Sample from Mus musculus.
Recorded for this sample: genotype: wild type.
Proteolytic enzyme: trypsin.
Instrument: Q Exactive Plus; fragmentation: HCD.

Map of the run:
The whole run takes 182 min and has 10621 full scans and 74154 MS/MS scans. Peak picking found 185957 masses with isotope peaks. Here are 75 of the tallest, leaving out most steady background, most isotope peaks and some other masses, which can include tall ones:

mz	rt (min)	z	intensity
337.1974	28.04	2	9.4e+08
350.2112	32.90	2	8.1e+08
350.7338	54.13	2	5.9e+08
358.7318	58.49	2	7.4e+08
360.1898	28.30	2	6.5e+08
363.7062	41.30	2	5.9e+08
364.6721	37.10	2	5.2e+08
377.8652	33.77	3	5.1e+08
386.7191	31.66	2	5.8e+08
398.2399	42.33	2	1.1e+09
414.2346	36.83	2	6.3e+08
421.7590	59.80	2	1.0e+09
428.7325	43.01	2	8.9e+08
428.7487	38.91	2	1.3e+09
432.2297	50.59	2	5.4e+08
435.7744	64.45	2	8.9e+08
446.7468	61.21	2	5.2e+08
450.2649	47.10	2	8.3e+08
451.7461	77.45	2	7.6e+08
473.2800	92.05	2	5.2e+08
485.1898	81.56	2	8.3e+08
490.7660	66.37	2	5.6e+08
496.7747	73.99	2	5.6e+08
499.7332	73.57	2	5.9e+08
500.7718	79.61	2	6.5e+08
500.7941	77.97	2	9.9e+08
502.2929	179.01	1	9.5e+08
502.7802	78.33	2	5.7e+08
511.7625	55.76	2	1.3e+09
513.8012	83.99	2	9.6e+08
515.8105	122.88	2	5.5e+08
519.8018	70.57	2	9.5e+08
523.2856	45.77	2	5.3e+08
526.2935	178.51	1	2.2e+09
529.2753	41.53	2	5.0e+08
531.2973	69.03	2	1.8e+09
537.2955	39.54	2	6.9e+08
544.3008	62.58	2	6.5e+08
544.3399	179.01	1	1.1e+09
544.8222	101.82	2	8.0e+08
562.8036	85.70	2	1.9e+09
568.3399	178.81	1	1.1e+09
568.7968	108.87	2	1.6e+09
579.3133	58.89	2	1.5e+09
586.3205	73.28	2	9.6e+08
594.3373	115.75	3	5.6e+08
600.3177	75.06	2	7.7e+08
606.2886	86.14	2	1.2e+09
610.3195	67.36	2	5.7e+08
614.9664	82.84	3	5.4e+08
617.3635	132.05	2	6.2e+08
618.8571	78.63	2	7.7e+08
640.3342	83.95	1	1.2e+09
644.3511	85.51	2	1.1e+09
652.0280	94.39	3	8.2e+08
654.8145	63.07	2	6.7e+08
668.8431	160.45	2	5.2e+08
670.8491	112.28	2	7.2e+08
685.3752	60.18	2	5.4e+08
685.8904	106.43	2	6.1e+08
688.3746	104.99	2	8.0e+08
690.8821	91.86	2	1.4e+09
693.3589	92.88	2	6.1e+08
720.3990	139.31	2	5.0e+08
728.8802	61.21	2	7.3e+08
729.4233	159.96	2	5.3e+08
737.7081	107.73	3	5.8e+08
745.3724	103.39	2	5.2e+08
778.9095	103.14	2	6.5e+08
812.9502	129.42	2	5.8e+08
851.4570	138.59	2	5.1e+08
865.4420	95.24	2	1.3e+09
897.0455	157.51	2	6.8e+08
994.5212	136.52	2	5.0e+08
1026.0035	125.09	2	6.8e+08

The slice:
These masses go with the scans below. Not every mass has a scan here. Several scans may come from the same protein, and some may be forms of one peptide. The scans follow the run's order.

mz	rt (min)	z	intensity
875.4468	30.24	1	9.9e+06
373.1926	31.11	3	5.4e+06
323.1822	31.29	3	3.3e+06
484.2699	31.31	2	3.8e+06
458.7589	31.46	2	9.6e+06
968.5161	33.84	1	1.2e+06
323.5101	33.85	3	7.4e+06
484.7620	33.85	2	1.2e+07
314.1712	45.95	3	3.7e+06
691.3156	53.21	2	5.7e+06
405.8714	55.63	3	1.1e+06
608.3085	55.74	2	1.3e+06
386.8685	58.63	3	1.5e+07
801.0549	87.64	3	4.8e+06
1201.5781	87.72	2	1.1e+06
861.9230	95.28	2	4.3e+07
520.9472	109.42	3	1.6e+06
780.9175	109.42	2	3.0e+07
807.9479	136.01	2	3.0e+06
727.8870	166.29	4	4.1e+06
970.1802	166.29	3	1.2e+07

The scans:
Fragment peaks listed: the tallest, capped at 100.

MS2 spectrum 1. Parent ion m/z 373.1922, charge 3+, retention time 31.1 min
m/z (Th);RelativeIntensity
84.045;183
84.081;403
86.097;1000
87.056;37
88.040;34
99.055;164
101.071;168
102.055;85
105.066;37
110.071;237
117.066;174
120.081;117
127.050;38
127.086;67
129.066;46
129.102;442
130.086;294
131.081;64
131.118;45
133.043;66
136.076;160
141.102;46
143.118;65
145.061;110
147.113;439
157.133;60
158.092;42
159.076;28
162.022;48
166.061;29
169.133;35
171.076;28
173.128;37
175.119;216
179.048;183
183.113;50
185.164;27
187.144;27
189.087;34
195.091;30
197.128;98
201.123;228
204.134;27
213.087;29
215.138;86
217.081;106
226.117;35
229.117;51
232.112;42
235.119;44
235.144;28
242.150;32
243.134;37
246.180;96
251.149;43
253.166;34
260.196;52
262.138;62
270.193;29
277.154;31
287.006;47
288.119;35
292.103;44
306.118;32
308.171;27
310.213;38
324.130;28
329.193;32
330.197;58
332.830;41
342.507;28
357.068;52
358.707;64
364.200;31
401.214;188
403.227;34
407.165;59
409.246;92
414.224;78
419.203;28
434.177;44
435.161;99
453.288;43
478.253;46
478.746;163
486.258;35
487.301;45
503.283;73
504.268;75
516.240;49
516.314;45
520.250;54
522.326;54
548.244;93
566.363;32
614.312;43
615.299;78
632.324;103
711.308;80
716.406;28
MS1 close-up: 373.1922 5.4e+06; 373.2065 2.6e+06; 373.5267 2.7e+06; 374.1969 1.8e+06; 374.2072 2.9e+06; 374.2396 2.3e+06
Matched peaks:
147.113 y1 +K
246.180 y2 +V
409.246 y3 +Y
522.326 y4 +I
330.197 y5^2 +H
716.406 y6 +G
358.707 y6^2
145.061 b2 +GS
129.102 y1-H2O
130.086 y1-NH3
414.224 y7-H2O^2
478.253 y8-H2O^2
478.746 y8-NH3^2
127.050 b2-H2O
117.066 a2
306.118 int(EGH-H2O)
308.171 int(GHI)
324.130 int(EGH)
84.045 Imm-E-H2O
84.081 Imm-K-NH3
86.097 Imm-L/I
101.071 Imm-Q
102.055 Imm-E
110.071 Imm-H
136.076 Imm-Y
Peptide candidates:
1. GSQEGHIYVK (99%)
Source protein: Opalin (Opalin, Q7M750)

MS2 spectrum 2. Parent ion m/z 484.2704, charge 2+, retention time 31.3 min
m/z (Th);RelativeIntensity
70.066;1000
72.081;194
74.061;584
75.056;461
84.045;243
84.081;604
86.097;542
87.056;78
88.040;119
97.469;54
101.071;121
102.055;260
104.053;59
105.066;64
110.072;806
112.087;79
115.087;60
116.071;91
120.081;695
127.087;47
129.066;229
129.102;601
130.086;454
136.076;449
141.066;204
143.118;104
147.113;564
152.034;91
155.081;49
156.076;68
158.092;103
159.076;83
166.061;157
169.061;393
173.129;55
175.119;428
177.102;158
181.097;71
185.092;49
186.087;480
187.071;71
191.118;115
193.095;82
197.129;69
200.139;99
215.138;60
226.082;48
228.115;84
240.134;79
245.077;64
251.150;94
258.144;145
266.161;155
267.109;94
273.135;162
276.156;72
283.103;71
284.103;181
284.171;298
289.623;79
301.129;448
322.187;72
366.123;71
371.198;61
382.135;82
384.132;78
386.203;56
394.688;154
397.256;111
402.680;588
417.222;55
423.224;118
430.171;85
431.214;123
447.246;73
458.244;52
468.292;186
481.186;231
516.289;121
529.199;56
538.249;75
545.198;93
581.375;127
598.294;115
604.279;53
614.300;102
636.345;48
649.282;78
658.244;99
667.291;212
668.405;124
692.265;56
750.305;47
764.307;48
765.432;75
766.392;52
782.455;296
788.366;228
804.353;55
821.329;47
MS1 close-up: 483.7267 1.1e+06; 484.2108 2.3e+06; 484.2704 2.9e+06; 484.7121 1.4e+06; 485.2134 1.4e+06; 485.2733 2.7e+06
Matched peaks:
147.113 y1 +K
284.171 y2 +H
397.256 y3 +L
468.292 y4 +A
581.375 y5 +L
668.405 y6 +S
782.455 y7 +N
186.087 b2 +GQ
129.102 y1-H2O
130.086 y1-NH3
266.161 y2-H2O
765.432 y7-NH3
447.246 y8-NH3^2
169.061 b2-NH3
283.103 b3-NH3
158.092 a2
322.187 int(ALH)
386.203 int(NSLA)
84.045 Imm-Q-NH3
84.081 Imm-K-NH3
86.097 Imm-L/I
87.056 Imm-N
101.071 Imm-Q
110.072 Imm-H
Peptide candidates:
1. GQNSLALHK (99%)
Source protein: Ras-related protein Ral-A (Rala, P63321)

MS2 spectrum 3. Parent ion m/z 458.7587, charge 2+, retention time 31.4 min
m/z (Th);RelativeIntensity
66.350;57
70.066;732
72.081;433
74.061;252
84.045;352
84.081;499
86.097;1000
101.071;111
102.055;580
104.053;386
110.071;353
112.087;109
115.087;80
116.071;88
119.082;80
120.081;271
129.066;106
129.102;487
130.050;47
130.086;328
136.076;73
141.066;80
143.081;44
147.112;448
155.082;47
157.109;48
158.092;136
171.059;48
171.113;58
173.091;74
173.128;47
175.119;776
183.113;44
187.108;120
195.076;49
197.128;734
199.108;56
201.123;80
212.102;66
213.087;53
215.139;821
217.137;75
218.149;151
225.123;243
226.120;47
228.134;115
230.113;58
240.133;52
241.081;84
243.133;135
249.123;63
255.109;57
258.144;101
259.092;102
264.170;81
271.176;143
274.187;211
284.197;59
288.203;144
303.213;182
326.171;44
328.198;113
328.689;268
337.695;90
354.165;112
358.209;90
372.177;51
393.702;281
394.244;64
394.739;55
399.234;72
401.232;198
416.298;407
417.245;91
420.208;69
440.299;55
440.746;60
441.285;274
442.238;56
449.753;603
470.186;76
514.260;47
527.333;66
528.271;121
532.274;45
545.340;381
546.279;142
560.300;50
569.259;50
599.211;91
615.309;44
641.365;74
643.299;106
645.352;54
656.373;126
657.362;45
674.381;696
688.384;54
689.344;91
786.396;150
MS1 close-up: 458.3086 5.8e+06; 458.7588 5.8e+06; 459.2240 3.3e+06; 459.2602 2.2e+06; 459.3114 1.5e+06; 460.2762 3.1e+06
Matched peaks:
147.112 y1 +K
303.213 y2 +R
416.298 y3 +I
545.340 y4 +E
674.381 y5 +E
337.695 y5^2
243.133 b2 +EL
372.177 b3 +E
129.102 y1-H2O
130.086 y1-NH3
527.333 y4-H2O
264.170 y4-H2O^2
656.373 y5-H2O
657.362 y5-NH3
328.689 y5-H2O^2
225.123 b2-H2O
354.165 b3-H2O
102.055 a1
215.139 a2
449.753 p-H2O^2
399.234 int(EIR)
84.045 Imm-E-H2O
84.081 Imm-K-NH3
86.097 Imm-L/I
112.087 Imm-R-NH3
Peptide candidates:
1. ELEEIRK (70%)

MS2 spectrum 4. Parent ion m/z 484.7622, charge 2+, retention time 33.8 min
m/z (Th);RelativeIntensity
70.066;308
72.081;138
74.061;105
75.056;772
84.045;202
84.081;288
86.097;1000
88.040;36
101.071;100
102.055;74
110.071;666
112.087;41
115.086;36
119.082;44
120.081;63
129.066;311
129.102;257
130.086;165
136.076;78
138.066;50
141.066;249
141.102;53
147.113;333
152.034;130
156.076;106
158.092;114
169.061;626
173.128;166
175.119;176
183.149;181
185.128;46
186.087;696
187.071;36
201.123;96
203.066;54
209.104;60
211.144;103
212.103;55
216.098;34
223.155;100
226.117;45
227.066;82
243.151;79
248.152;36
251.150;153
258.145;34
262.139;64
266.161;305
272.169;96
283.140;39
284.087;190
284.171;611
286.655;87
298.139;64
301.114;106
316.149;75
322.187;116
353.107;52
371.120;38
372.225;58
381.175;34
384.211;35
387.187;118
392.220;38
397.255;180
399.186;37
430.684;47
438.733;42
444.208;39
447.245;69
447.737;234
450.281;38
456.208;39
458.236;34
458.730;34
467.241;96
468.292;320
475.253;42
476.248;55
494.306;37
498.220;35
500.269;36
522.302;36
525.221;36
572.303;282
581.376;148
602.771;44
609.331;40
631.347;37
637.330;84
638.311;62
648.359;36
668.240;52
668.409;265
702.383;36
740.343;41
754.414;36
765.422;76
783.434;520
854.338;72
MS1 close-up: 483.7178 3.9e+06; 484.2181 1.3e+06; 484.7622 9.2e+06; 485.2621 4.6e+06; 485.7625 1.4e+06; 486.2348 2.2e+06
Compared with scan 2, this peptide measures about 0.98 Da heavier. Shared peaks include that scan's b2, y1, y2, y3, y4, y5 and y6. Shifted by that mass: scan 2's y7 to 783.434.
Matched peaks:
147.113 y1 +K
284.171 y2 +H
397.255 y3 +L
468.292 y4 +A
581.376 y5 +L
668.409 y6 +S
783.434 y7 +N[Deamidated]
392.220 y7^2
186.087 b2 +GQ
301.114 b3 +N[Deamidated]
129.102 y1-H2O
130.086 y1-NH3
266.161 y2-H2O
450.281 y4-H2O
765.422 y7-H2O
447.245 y8-H2O^2
447.737 y8-NH3^2
169.061 b2-NH3
284.087 b3-NH3
371.120 b4-NH3
158.092 a2
476.248 p-NH3^2
173.128 int(SL-CO)
185.128 int(LA)
201.123 int(SL)
203.066 int(N[Deamidated]S)
223.155 int(LH-CO)
251.150 int(LH)
298.139 int(N[Deamidated]SL-H2O)
316.149 int(N[Deamidated]SL)
322.187 int(ALH)
387.187 int(N[Deamidated]SLA)
444.208 int(QN[Deamidated]SL)
84.045 Imm-Q-NH3
84.081 Imm-K-NH3
86.097 Imm-L/I
101.071 Imm-Q
110.071 Imm-H
Peptide candidates:
1. GQN[Deamidated]SLALHK (99%)
Source protein: Ras-related protein Ral-A (Rala, P63321)

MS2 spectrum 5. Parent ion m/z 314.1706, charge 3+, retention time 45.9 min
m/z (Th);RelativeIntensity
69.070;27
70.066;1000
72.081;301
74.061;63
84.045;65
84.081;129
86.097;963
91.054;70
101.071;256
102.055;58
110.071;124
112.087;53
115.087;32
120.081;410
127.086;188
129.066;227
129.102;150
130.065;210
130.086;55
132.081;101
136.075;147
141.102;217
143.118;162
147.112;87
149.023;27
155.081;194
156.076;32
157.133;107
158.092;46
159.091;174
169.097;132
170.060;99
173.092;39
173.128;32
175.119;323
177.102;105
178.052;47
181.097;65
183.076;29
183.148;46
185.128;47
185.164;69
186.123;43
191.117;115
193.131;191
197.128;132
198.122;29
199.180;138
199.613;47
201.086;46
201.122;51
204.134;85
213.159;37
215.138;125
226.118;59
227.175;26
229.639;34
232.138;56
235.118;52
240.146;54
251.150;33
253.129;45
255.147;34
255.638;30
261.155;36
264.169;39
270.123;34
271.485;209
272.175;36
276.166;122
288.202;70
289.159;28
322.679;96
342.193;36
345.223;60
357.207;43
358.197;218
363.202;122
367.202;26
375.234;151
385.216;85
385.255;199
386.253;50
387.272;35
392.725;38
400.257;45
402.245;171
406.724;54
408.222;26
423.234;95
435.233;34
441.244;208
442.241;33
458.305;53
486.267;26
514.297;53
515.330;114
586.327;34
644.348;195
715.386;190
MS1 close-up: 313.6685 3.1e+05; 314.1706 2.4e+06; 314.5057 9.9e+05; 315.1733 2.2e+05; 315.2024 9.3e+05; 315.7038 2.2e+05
Matched peaks:
175.119 y1 +R
272.175 y2 +P
385.255 y3 +L
193.131 y3^2
715.386 y6 +SWG
358.197 y6^2
406.724 y7^2 +P
271.485 y7^3
435.233 y8^2 +G
129.066 b2 +AG
226.118 b3 +P
158.092 y1-NH3
255.147 y2-NH3
101.071 a2
198.122 a3
70.066 Imm-P
86.097 Imm-L/I
112.087 Imm-R-NH3
159.091 Imm-W
Peptide candidates:
1. AGPSWGLPR (65%)
Source protein: Serine/threonine-protein kinase ULK3 (Ulk3, Q3U3Q1), if the peptide is right

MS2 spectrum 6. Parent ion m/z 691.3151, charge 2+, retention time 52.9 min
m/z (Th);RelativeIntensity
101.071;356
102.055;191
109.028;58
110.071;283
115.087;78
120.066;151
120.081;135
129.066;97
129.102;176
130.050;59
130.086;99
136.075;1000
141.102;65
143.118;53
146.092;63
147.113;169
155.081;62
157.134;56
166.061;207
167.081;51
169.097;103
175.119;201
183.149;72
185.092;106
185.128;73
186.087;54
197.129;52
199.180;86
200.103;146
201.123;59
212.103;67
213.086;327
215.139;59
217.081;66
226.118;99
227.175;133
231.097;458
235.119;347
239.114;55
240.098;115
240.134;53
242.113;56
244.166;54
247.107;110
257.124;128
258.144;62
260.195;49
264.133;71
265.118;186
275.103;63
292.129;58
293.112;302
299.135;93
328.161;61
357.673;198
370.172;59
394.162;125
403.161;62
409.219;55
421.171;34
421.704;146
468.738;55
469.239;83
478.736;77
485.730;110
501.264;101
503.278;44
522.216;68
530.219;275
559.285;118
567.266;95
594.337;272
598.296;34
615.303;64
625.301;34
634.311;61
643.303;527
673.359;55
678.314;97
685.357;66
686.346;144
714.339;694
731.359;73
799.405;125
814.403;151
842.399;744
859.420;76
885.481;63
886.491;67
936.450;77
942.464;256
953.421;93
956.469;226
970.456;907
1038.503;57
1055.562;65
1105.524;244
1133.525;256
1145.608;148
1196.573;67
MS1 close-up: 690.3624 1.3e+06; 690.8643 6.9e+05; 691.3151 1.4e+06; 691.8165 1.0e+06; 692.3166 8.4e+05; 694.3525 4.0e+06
Matched peaks:
120.066 y1 +T
530.219 b4
643.303 b5 +L
714.339 b6 +A
357.673 b6^2
842.399 b7 +Q
421.704 b7^2
970.456 b8 +Q
485.730 b8^2
1133.525 b9 +Y
567.266 b9^2
102.055 y1-H2O
231.097 y2-H2O
394.162 y3-H2O
522.216 y4-H2O
953.421 b8-NH3
686.346 a6
814.403 a7
942.464 a8
1105.524 a9
157.134 int(LA-CO)
185.128 int(LA)
200.103 int(AQ)
257.124 int(QQ)
264.133 int(QY-CO)
265.118 int(YE-CO)
275.103 int(YE-H2O)
292.129 int(QY)
293.112 int(YE)
328.161 int(AQQ)
403.161 int(QYE-H2O)
421.171 int(QYE)
101.071 Imm-Q
136.075 Imm-Y
Peptide candidates:
1. DREELAQQYET (99%)
Source protein: Synaptic vesicle glycoprotein 2A (Sv2a, Q9JIS5)

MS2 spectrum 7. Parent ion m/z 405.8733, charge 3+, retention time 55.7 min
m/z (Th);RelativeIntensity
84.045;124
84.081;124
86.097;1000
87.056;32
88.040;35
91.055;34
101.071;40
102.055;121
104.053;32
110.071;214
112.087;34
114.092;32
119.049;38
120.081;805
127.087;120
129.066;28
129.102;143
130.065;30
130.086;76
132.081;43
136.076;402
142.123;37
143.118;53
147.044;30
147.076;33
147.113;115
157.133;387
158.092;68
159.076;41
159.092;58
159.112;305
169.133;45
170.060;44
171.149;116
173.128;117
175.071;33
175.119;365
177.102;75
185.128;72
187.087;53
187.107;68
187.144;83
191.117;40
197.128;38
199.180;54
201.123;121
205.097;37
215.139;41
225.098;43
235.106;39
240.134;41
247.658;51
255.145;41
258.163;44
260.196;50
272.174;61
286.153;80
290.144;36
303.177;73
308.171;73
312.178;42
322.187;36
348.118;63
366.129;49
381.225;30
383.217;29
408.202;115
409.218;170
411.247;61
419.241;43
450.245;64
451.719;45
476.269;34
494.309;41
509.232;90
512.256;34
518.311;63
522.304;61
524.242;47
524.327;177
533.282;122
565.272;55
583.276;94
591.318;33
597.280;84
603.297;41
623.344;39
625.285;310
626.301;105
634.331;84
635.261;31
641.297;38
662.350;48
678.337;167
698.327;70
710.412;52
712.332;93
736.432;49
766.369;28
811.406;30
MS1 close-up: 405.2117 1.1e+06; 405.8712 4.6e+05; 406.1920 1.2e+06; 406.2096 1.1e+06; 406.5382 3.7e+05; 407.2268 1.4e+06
Matched peaks:
175.119 y1 +R
303.177 y2 +Q
450.245 y3 +F
565.272 y4 +D
308.171 b2 +IH[Carbamidomethyl]
409.218 b3 +T
522.304 b4 +L
766.369 b6 +ED
158.092 y1-NH3
286.153 y2-NH3
381.225 a3
494.309 a4
84.045 Imm-E-H2O
86.097 Imm-L/I
88.040 Imm-D
101.071 Imm-Q
102.055 Imm-E
110.071 Imm-H
112.087 Imm-R-NH3
120.081 Imm-F
Peptide candidates:
1. IH[Carbamidomethyl]TLEDFQR (35%)
2. [Carbamidomethyl]-IHTLEDFQR (35%)
Localization is not certain.
Source protein: 3-hydroxyacyl-CoA dehydrogenase type-2 (Hsd17b10, O08756), if the peptide is right

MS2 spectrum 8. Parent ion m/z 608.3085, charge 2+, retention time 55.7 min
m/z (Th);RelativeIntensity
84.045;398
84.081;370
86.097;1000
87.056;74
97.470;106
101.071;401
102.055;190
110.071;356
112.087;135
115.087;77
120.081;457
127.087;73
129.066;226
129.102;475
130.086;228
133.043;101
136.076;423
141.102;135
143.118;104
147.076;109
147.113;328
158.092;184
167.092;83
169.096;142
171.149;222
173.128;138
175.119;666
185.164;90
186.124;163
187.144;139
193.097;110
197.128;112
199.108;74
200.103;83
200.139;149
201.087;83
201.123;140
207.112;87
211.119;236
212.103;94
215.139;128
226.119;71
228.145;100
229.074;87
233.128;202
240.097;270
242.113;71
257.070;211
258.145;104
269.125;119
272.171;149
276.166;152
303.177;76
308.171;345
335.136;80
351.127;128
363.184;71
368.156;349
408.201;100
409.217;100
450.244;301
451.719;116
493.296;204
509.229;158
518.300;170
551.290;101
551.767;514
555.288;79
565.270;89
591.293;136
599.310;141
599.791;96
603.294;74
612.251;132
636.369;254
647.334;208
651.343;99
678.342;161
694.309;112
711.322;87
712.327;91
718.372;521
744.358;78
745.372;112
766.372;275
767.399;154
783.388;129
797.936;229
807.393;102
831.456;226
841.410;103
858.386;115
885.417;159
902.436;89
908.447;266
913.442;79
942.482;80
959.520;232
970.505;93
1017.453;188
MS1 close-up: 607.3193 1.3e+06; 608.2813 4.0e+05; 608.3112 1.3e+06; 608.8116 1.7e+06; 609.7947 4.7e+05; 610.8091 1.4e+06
Matched peaks:
175.119 y1 +R
303.177 y2 +Q
450.244 y3 +F
565.270 y4 +D
694.309 y5 +E
807.393 y6 +L
908.447 y7 +T
551.767 y8^2 +H[Carbamidomethyl]
308.171 b2 +IH[Carbamidomethyl]
409.217 b3 +T
651.343 b5 +LE
766.372 b6 +D
913.442 b7 +F
158.092 y1-NH3
599.310 p-H2O^2
599.791 p-NH3^2
84.045 Imm-E-H2O
86.097 Imm-L/I
101.071 Imm-Q
102.055 Imm-E
110.071 Imm-H
112.087 Imm-R-NH3
120.081 Imm-F
Peptide candidates:
1. IH[Carbamidomethyl]TLEDFQR (75%)
Source protein: 3-hydroxyacyl-CoA dehydrogenase type-2 (Hsd17b10, O08756), if the peptide is right

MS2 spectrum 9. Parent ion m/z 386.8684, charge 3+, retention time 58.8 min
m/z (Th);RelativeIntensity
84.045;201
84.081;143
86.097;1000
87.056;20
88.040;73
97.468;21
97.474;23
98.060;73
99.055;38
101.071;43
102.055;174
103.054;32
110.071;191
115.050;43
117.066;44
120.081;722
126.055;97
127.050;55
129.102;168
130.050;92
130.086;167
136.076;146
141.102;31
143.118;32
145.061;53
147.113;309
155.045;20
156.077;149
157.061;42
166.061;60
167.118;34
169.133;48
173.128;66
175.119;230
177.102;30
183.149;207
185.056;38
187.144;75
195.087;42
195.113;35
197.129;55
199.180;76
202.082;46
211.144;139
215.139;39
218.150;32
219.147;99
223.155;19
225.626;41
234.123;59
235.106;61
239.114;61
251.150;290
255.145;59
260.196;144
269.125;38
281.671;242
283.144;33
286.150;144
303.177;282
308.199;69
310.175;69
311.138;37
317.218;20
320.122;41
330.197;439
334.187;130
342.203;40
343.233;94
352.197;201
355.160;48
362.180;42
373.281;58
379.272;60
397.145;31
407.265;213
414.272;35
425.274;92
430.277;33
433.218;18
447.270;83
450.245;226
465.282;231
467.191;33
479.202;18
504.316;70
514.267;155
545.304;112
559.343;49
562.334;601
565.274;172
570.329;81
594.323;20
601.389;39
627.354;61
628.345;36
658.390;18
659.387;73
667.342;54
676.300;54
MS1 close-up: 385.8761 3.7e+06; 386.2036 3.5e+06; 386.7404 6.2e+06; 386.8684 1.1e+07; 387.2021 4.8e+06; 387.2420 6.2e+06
Matched peaks:
175.119 y1 +R
303.177 y2 +Q
450.245 y3 +F
225.626 y3^2
565.274 y4 +D
283.144 y4^2
251.150 b2 +IH
352.197 b3 +T
465.282 b4 +L
594.323 b5 +E
286.150 y2-NH3
433.218 y3-NH3
676.300 y5-H2O
334.187 b3-H2O
447.270 b4-H2O
223.155 a2
84.045 Imm-E-H2O
86.097 Imm-L/I
88.040 Imm-D
101.071 Imm-Q
102.055 Imm-E
110.071 Imm-H
120.081 Imm-F
Peptide candidates:
1. IHTLEDFQR (99%)
Source protein: 3-hydroxyacyl-CoA dehydrogenase type-2 (Hsd17b10, O08756)

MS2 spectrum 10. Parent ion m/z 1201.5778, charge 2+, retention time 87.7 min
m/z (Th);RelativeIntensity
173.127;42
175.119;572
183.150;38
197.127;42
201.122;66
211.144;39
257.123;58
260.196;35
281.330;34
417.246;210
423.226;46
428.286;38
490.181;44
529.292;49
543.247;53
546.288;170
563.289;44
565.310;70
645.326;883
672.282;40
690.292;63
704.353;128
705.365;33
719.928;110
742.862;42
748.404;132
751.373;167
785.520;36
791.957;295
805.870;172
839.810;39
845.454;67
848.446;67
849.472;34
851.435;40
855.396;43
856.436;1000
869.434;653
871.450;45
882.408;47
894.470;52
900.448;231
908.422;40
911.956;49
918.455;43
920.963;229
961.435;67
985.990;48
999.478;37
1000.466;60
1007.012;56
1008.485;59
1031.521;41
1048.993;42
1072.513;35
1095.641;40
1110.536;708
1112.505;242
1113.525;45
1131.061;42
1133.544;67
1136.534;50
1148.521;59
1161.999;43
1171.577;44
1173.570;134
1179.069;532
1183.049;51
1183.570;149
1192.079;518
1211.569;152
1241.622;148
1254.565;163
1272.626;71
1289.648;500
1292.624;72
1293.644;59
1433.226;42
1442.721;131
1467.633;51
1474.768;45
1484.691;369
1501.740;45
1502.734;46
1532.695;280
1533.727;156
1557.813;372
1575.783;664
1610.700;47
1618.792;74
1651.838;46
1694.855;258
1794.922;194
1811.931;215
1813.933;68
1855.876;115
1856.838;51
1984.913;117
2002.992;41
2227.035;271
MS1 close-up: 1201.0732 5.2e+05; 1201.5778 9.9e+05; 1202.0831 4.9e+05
Matched peaks:
175.119 y1 +R
417.246 y3 +LE
546.288 y4 +E
869.434 y7 +PPE
1289.648 y10 +TYR
645.326 y10^2
1501.740 y12 +PD
751.373 y12^2
856.436 y14^2 +PL
920.963 y15^2 +E
201.122 b2 +TV
690.292 b7
1112.505 b11
1855.876 b17
1984.913 b18 +E
2227.035 b20 +LE
851.435 y7-H2O
1171.577 y9-NH3
1272.626 y10-NH3
1484.691 y12-NH3
742.862 y12-NH3^2
1694.855 y14-NH3
911.956 y15-H2O^2
1048.993 y18-NH3^2
543.247 b6-H2O
672.282 b7-H2O
882.408 b9-H2O
855.396 b16-NH3^2
173.127 a2
1192.079 p-H2O^2
183.150 int(PL-CO)
211.144 int(PL)
423.226 int(PLPD)
1502.734 y12 iso1
Peptide candidates:
1. TVSGSEEPLPDTYRPPEELER with an M+1 precursor (90%)
Source protein: Opalin (Opalin, Q7M750)

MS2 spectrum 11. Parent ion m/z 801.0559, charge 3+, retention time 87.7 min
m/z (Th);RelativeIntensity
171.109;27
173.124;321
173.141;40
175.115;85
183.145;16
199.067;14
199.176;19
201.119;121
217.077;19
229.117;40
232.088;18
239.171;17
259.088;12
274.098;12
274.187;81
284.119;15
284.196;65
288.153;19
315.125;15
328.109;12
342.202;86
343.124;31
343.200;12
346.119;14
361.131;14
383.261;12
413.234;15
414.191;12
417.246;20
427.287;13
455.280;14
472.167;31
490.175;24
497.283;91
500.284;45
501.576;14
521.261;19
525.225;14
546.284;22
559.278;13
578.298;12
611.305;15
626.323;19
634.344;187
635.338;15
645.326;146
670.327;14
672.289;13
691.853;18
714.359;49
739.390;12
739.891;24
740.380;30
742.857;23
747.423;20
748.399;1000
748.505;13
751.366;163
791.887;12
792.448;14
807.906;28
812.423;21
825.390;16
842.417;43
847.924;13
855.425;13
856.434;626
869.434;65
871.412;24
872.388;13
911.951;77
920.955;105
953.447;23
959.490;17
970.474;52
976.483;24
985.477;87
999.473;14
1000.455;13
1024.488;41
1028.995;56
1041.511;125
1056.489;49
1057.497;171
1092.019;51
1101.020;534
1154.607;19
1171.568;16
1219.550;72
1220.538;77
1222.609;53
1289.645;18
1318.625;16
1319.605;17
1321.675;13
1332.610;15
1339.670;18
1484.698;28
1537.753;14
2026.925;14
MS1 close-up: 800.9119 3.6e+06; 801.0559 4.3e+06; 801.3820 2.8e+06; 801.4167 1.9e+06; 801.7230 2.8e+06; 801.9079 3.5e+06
Matched peaks:
417.246 y3 +LER
546.284 y4 +E
869.434 y7 +PPE
1289.645 y10 +TYR
645.326 y10^2
751.366 y12^2 +PD
807.906 y13^2 +L
856.434 y14^2 +P
920.955 y15^2 +E
985.477 y16^2 +E
1028.995 y17^2 +S
1057.497 y18^2 +G
1101.020 y19^2 +S
288.153 b3 +TVS
1171.568 y9-NH3
1484.698 y12-NH3
742.857 y12-NH3^2
847.924 y14-NH3^2
911.951 y15-H2O^2
1092.019 y19-H2O^2
672.289 b7-H2O
Peptide candidates:
1. TVSGSEEPLPDTYRPPEELER (99%)
Source protein: Opalin (Opalin, Q7M750)

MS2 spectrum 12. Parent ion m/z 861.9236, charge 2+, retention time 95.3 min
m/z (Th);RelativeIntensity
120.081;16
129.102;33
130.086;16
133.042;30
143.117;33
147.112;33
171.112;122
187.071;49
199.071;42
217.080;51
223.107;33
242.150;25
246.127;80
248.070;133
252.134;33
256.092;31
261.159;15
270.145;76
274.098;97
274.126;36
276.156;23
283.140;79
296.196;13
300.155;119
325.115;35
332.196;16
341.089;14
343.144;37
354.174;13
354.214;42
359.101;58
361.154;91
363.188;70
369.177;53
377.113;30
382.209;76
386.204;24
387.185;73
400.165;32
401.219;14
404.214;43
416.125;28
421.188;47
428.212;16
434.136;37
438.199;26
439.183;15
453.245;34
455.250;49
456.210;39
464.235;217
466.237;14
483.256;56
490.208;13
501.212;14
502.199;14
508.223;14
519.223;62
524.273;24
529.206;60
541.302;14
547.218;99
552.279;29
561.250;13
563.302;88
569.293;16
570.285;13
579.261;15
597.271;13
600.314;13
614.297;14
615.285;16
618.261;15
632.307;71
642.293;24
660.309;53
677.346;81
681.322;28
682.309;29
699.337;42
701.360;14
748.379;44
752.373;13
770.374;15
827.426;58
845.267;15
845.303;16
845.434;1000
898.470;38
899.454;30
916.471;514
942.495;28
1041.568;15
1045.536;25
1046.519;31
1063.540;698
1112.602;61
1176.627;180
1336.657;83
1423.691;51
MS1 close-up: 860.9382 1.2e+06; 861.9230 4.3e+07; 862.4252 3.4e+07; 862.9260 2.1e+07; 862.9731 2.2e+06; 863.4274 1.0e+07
Matched peaks:
147.112 y1 +K
276.156 y2 +E
363.188 y3 +S
464.235 y4 +T
563.302 y5 +V
677.346 y6 +N
748.379 y7 +A
845.434 y8 +P
916.471 y9 +A
1063.540 y10 +F
1176.627 y11 +I
1336.657 y12 +C[Carbamidomethyl]
1423.691 y13 +S
171.112 b2 +LG
300.155 b3 +E
387.185 b4 +S
547.218 b5 +C[Carbamidomethyl]
129.102 y1-H2O
130.086 y1-NH3
827.426 y8-H2O
898.470 y9-H2O
899.454 y9-NH3
1045.536 y10-H2O
1046.519 y10-NH3
369.177 b4-H2O
529.206 b5-H2O
642.293 b6-H2O
143.117 a2
519.223 a5
187.071 int(GE)
199.071 int(ES-H2O)
217.080 int(ES)
248.070 int(SC[Carbamidomethyl])
261.159 int(IF)
283.140 int(PAN)
332.196 int(IFA)
343.144 int(SC[Carbamidomethyl]I-H2O)
354.174 int(APAN)
359.101 int(ESC[Carbamidomethyl]-H2O)
361.154 int(SC[Carbamidomethyl]I)
377.113 int(ESC[Carbamidomethyl])
382.209 int(PANV)
386.204 int(ANVT)
421.188 int(C[Carbamidomethyl]IF)
434.136 int(GESC[Carbamidomethyl])
483.256 int(PANVT)
508.223 int(SC[Carbamidomethyl]IF)
570.285 int(PANVTS)
120.081 Imm-F
133.042 Imm-C(cam)
Peptide candidates:
1. LGESC[Carbamidomethyl]IFAPANVTSEK (99%)
Source protein: 3-hydroxyacyl-CoA dehydrogenase type-2 (Hsd17b10, O08756)

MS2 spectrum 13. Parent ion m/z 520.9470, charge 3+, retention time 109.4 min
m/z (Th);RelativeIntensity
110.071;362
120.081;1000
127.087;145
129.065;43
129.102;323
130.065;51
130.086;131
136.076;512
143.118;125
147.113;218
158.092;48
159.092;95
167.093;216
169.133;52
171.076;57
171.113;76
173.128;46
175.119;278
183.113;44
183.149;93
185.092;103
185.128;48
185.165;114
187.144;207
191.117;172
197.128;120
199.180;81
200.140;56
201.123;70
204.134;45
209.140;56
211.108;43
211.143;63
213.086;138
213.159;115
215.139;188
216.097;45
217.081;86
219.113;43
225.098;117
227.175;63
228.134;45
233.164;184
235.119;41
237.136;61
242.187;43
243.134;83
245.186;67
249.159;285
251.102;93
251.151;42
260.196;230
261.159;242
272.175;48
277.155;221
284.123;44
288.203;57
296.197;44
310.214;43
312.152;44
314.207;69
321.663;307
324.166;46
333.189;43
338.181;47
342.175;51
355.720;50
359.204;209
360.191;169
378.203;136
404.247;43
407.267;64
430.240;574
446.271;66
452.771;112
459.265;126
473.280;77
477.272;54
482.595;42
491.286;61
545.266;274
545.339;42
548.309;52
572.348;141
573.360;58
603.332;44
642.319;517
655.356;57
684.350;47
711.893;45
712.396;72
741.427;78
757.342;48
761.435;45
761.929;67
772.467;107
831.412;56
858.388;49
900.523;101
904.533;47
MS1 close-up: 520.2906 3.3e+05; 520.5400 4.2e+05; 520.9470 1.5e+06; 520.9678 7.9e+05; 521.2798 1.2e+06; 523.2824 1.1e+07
Matched peaks:
175.119 y1 +R
359.204 y3 +PS
430.240 y4 +A
545.266 y5 +D
642.319 y6 +P
321.663 y6^2
757.342 y7 +D
858.388 y8 +T
277.155 b2 +LY
378.203 b3 +T
491.286 b4 +L
158.092 y1-NH3
342.175 y3-NH3
360.191 b3-H2O
473.280 b4-H2O
572.348 b5-H2O
249.159 a2
284.123 int(PDA)
296.197 int(TLV-H2O)
314.207 int(TLV)
477.272 int(YTLV)
136.076 Imm-Y
Peptide candidates:
1. LYTLVLTDPDAPSR (99%)
Source protein: Phosphatidylethanolamine-binding protein 1 (Pebp1, P70296)

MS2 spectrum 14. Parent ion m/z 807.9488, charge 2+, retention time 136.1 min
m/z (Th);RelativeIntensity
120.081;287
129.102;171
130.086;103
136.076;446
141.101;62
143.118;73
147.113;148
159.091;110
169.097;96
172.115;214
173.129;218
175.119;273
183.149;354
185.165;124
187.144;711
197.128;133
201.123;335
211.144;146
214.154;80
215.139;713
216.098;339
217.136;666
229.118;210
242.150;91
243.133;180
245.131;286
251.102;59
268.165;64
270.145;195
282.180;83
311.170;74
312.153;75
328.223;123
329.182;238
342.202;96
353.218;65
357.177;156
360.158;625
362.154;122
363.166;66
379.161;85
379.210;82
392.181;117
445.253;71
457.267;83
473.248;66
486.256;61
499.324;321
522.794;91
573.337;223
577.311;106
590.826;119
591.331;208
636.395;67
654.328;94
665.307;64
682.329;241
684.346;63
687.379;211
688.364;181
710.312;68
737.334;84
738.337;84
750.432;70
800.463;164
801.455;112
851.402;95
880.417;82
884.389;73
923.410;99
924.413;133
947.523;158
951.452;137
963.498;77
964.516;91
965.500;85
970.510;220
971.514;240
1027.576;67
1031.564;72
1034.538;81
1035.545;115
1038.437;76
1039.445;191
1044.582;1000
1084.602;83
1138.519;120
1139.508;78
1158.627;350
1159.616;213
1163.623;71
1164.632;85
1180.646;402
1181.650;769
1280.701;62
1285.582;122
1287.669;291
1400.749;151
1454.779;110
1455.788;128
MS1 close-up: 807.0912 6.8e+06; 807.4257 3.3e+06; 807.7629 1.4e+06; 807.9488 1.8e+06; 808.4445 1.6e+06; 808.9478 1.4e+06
Matched peaks:
175.119 y1 +R
573.337 y5
687.379 y6 +N
800.463 y7 +L
947.523 y8 +F
1044.582 y9 +P
522.794 y9^2
1158.627 y10 +N
1287.669 y11 +E
1400.749 y12 +I
215.139 b2 +TI
328.223 b3 +I
457.267 b4 +E
197.128 b2-H2O
187.144 a2
342.202 int(EVI)
357.177 int(IEN)
120.081 Imm-F
Peptide candidates:
1. TIIENPFLNGEVIR (99%)
Source protein: 3-hydroxyacyl-CoA dehydrogenase type-2 (Hsd17b10, O08756)

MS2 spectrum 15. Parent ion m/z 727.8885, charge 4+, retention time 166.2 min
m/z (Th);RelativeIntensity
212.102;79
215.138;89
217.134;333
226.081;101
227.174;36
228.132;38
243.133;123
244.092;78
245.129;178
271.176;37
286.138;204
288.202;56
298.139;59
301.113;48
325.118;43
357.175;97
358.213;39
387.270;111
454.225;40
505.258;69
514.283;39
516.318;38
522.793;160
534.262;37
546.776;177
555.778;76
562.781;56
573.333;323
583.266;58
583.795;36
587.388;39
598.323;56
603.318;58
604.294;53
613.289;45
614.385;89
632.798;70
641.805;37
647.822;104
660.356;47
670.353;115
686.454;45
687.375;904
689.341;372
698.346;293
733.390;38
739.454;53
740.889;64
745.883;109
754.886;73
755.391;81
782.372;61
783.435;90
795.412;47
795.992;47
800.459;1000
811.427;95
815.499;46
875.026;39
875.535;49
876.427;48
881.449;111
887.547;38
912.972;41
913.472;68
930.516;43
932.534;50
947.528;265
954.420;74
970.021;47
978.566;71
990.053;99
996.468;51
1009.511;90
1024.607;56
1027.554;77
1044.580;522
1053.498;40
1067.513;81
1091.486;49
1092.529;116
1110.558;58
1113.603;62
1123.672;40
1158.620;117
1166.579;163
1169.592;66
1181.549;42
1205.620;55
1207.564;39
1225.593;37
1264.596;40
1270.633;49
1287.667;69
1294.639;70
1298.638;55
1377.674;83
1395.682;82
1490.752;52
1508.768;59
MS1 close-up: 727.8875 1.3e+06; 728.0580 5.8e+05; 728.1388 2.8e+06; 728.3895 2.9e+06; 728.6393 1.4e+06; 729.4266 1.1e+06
Against scan 14, the neutral mass is about 1293.64 Da heavier. Shared peaks include that scan's y5, y6, y7, y8, y9, y9^2, y10 and y11. Shifted by that mass: that scan's b2 to 1508.768 (b14 here).
Matched peaks:
288.202 y2 +IR
387.270 y3 +V
573.333 y5 +GE
687.375 y6 +N
800.459 y7 +L
947.528 y8 +F
1044.580 y9 +P
522.793 y9^2
1158.620 y10 +N
1287.667 y11 +E
913.472 y24^3
286.138 b3 +LGD
454.225 b5 +PA
583.266 b6 +E
954.420 b9 +YAH
1067.513 b10 +L
534.262 b10^2
1166.579 b11 +V
583.795 b11^2
1294.639 b12 +Q
647.822 b12^2
1395.682 b13 +T
698.346 b13^2
1508.768 b14 +I
754.886 b14^2
811.427 b15^2 +I
271.176 y2-NH3
670.353 y6-NH3
783.435 y7-NH3
1027.554 y9-NH3
514.283 y9-NH3^2
1270.633 y11-NH3
1377.674 b13-H2O
689.341 b13-H2O^2
1490.752 b14-H2O
745.883 b14-H2O^2
212.102 int(NP)
215.138 int(TI)
217.134 int(PF-CO)
226.081 int(EN-H2O)
227.174 int(II)
228.132 int(VQ)
243.133 int(IE)
244.092 int(EN)
245.129 int(PF)
298.139 int(PAE)
301.113 int(NGE)
357.175 int(IEN)
358.213 int(PFL)
755.391 b14^2 iso1
Peptide candidates:
1. LGDPAEYAHLVQTIIENPFLNGEVIR (99%)
Source protein: 3-hydroxyacyl-CoA dehydrogenase type-2 (Hsd17b10, O08756)

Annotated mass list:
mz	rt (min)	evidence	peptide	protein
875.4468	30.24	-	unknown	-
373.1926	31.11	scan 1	GSQEGHIYVK	Opalin
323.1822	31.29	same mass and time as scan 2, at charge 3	GQNSLALHK	Rala
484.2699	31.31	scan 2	GQNSLALHK	Rala
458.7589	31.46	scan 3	ELEEIRK (uncertain)	-
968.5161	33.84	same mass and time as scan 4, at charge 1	GQN[Deamidated]SLALHK	Rala
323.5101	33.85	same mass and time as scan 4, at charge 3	GQN[Deamidated]SLALHK	Rala
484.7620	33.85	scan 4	GQN[Deamidated]SLALHK	Rala
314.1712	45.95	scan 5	AGPSWGLPR (uncertain)	Ulk3, if the peptide is right
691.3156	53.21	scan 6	DREELAQQYET	Sv2a
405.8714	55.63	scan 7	IH[Carbamidomethyl]TLEDFQR (only a guess)	Hsd17b10, if the peptide is right
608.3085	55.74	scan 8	IH[Carbamidomethyl]TLEDFQR (uncertain)	Hsd17b10, if the peptide is right
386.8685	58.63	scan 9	IHTLEDFQR	Hsd17b10
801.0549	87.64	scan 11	TVSGSEEPLPDTYRPPEELER	Opalin
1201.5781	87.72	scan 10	TVSGSEEPLPDTYRPPEELER with an M+1 precursor	Opalin
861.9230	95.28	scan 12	LGESC[Carbamidomethyl]IFAPANVTSEK	Hsd17b10
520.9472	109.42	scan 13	LYTLVLTDPDAPSR	Pebp1
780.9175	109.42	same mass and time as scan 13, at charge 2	LYTLVLTDPDAPSR	Pebp1
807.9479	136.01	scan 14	TIIENPFLNGEVIR	Hsd17b10
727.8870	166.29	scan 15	LGDPAEYAHLVQTIIENPFLNGEVIR	Hsd17b10
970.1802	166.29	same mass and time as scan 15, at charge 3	LGDPAEYAHLVQTIIENPFLNGEVIR	Hsd17b10

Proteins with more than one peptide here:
- Scans 1, 10 and 11: 2 peptides of Opalin (Opalin, Q7M750). These scans cover residues 99-129 of its 143 residues.
- Scans 9, 12, 14 and 15: 4 peptides of 3-hydroxyacyl-CoA dehydrogenase type-2 (Hsd17b10, O08756). These scans cover residues 54-69, 108-116 and 227-252 of its 261 residues. Scans 7 and 8 may belong here too.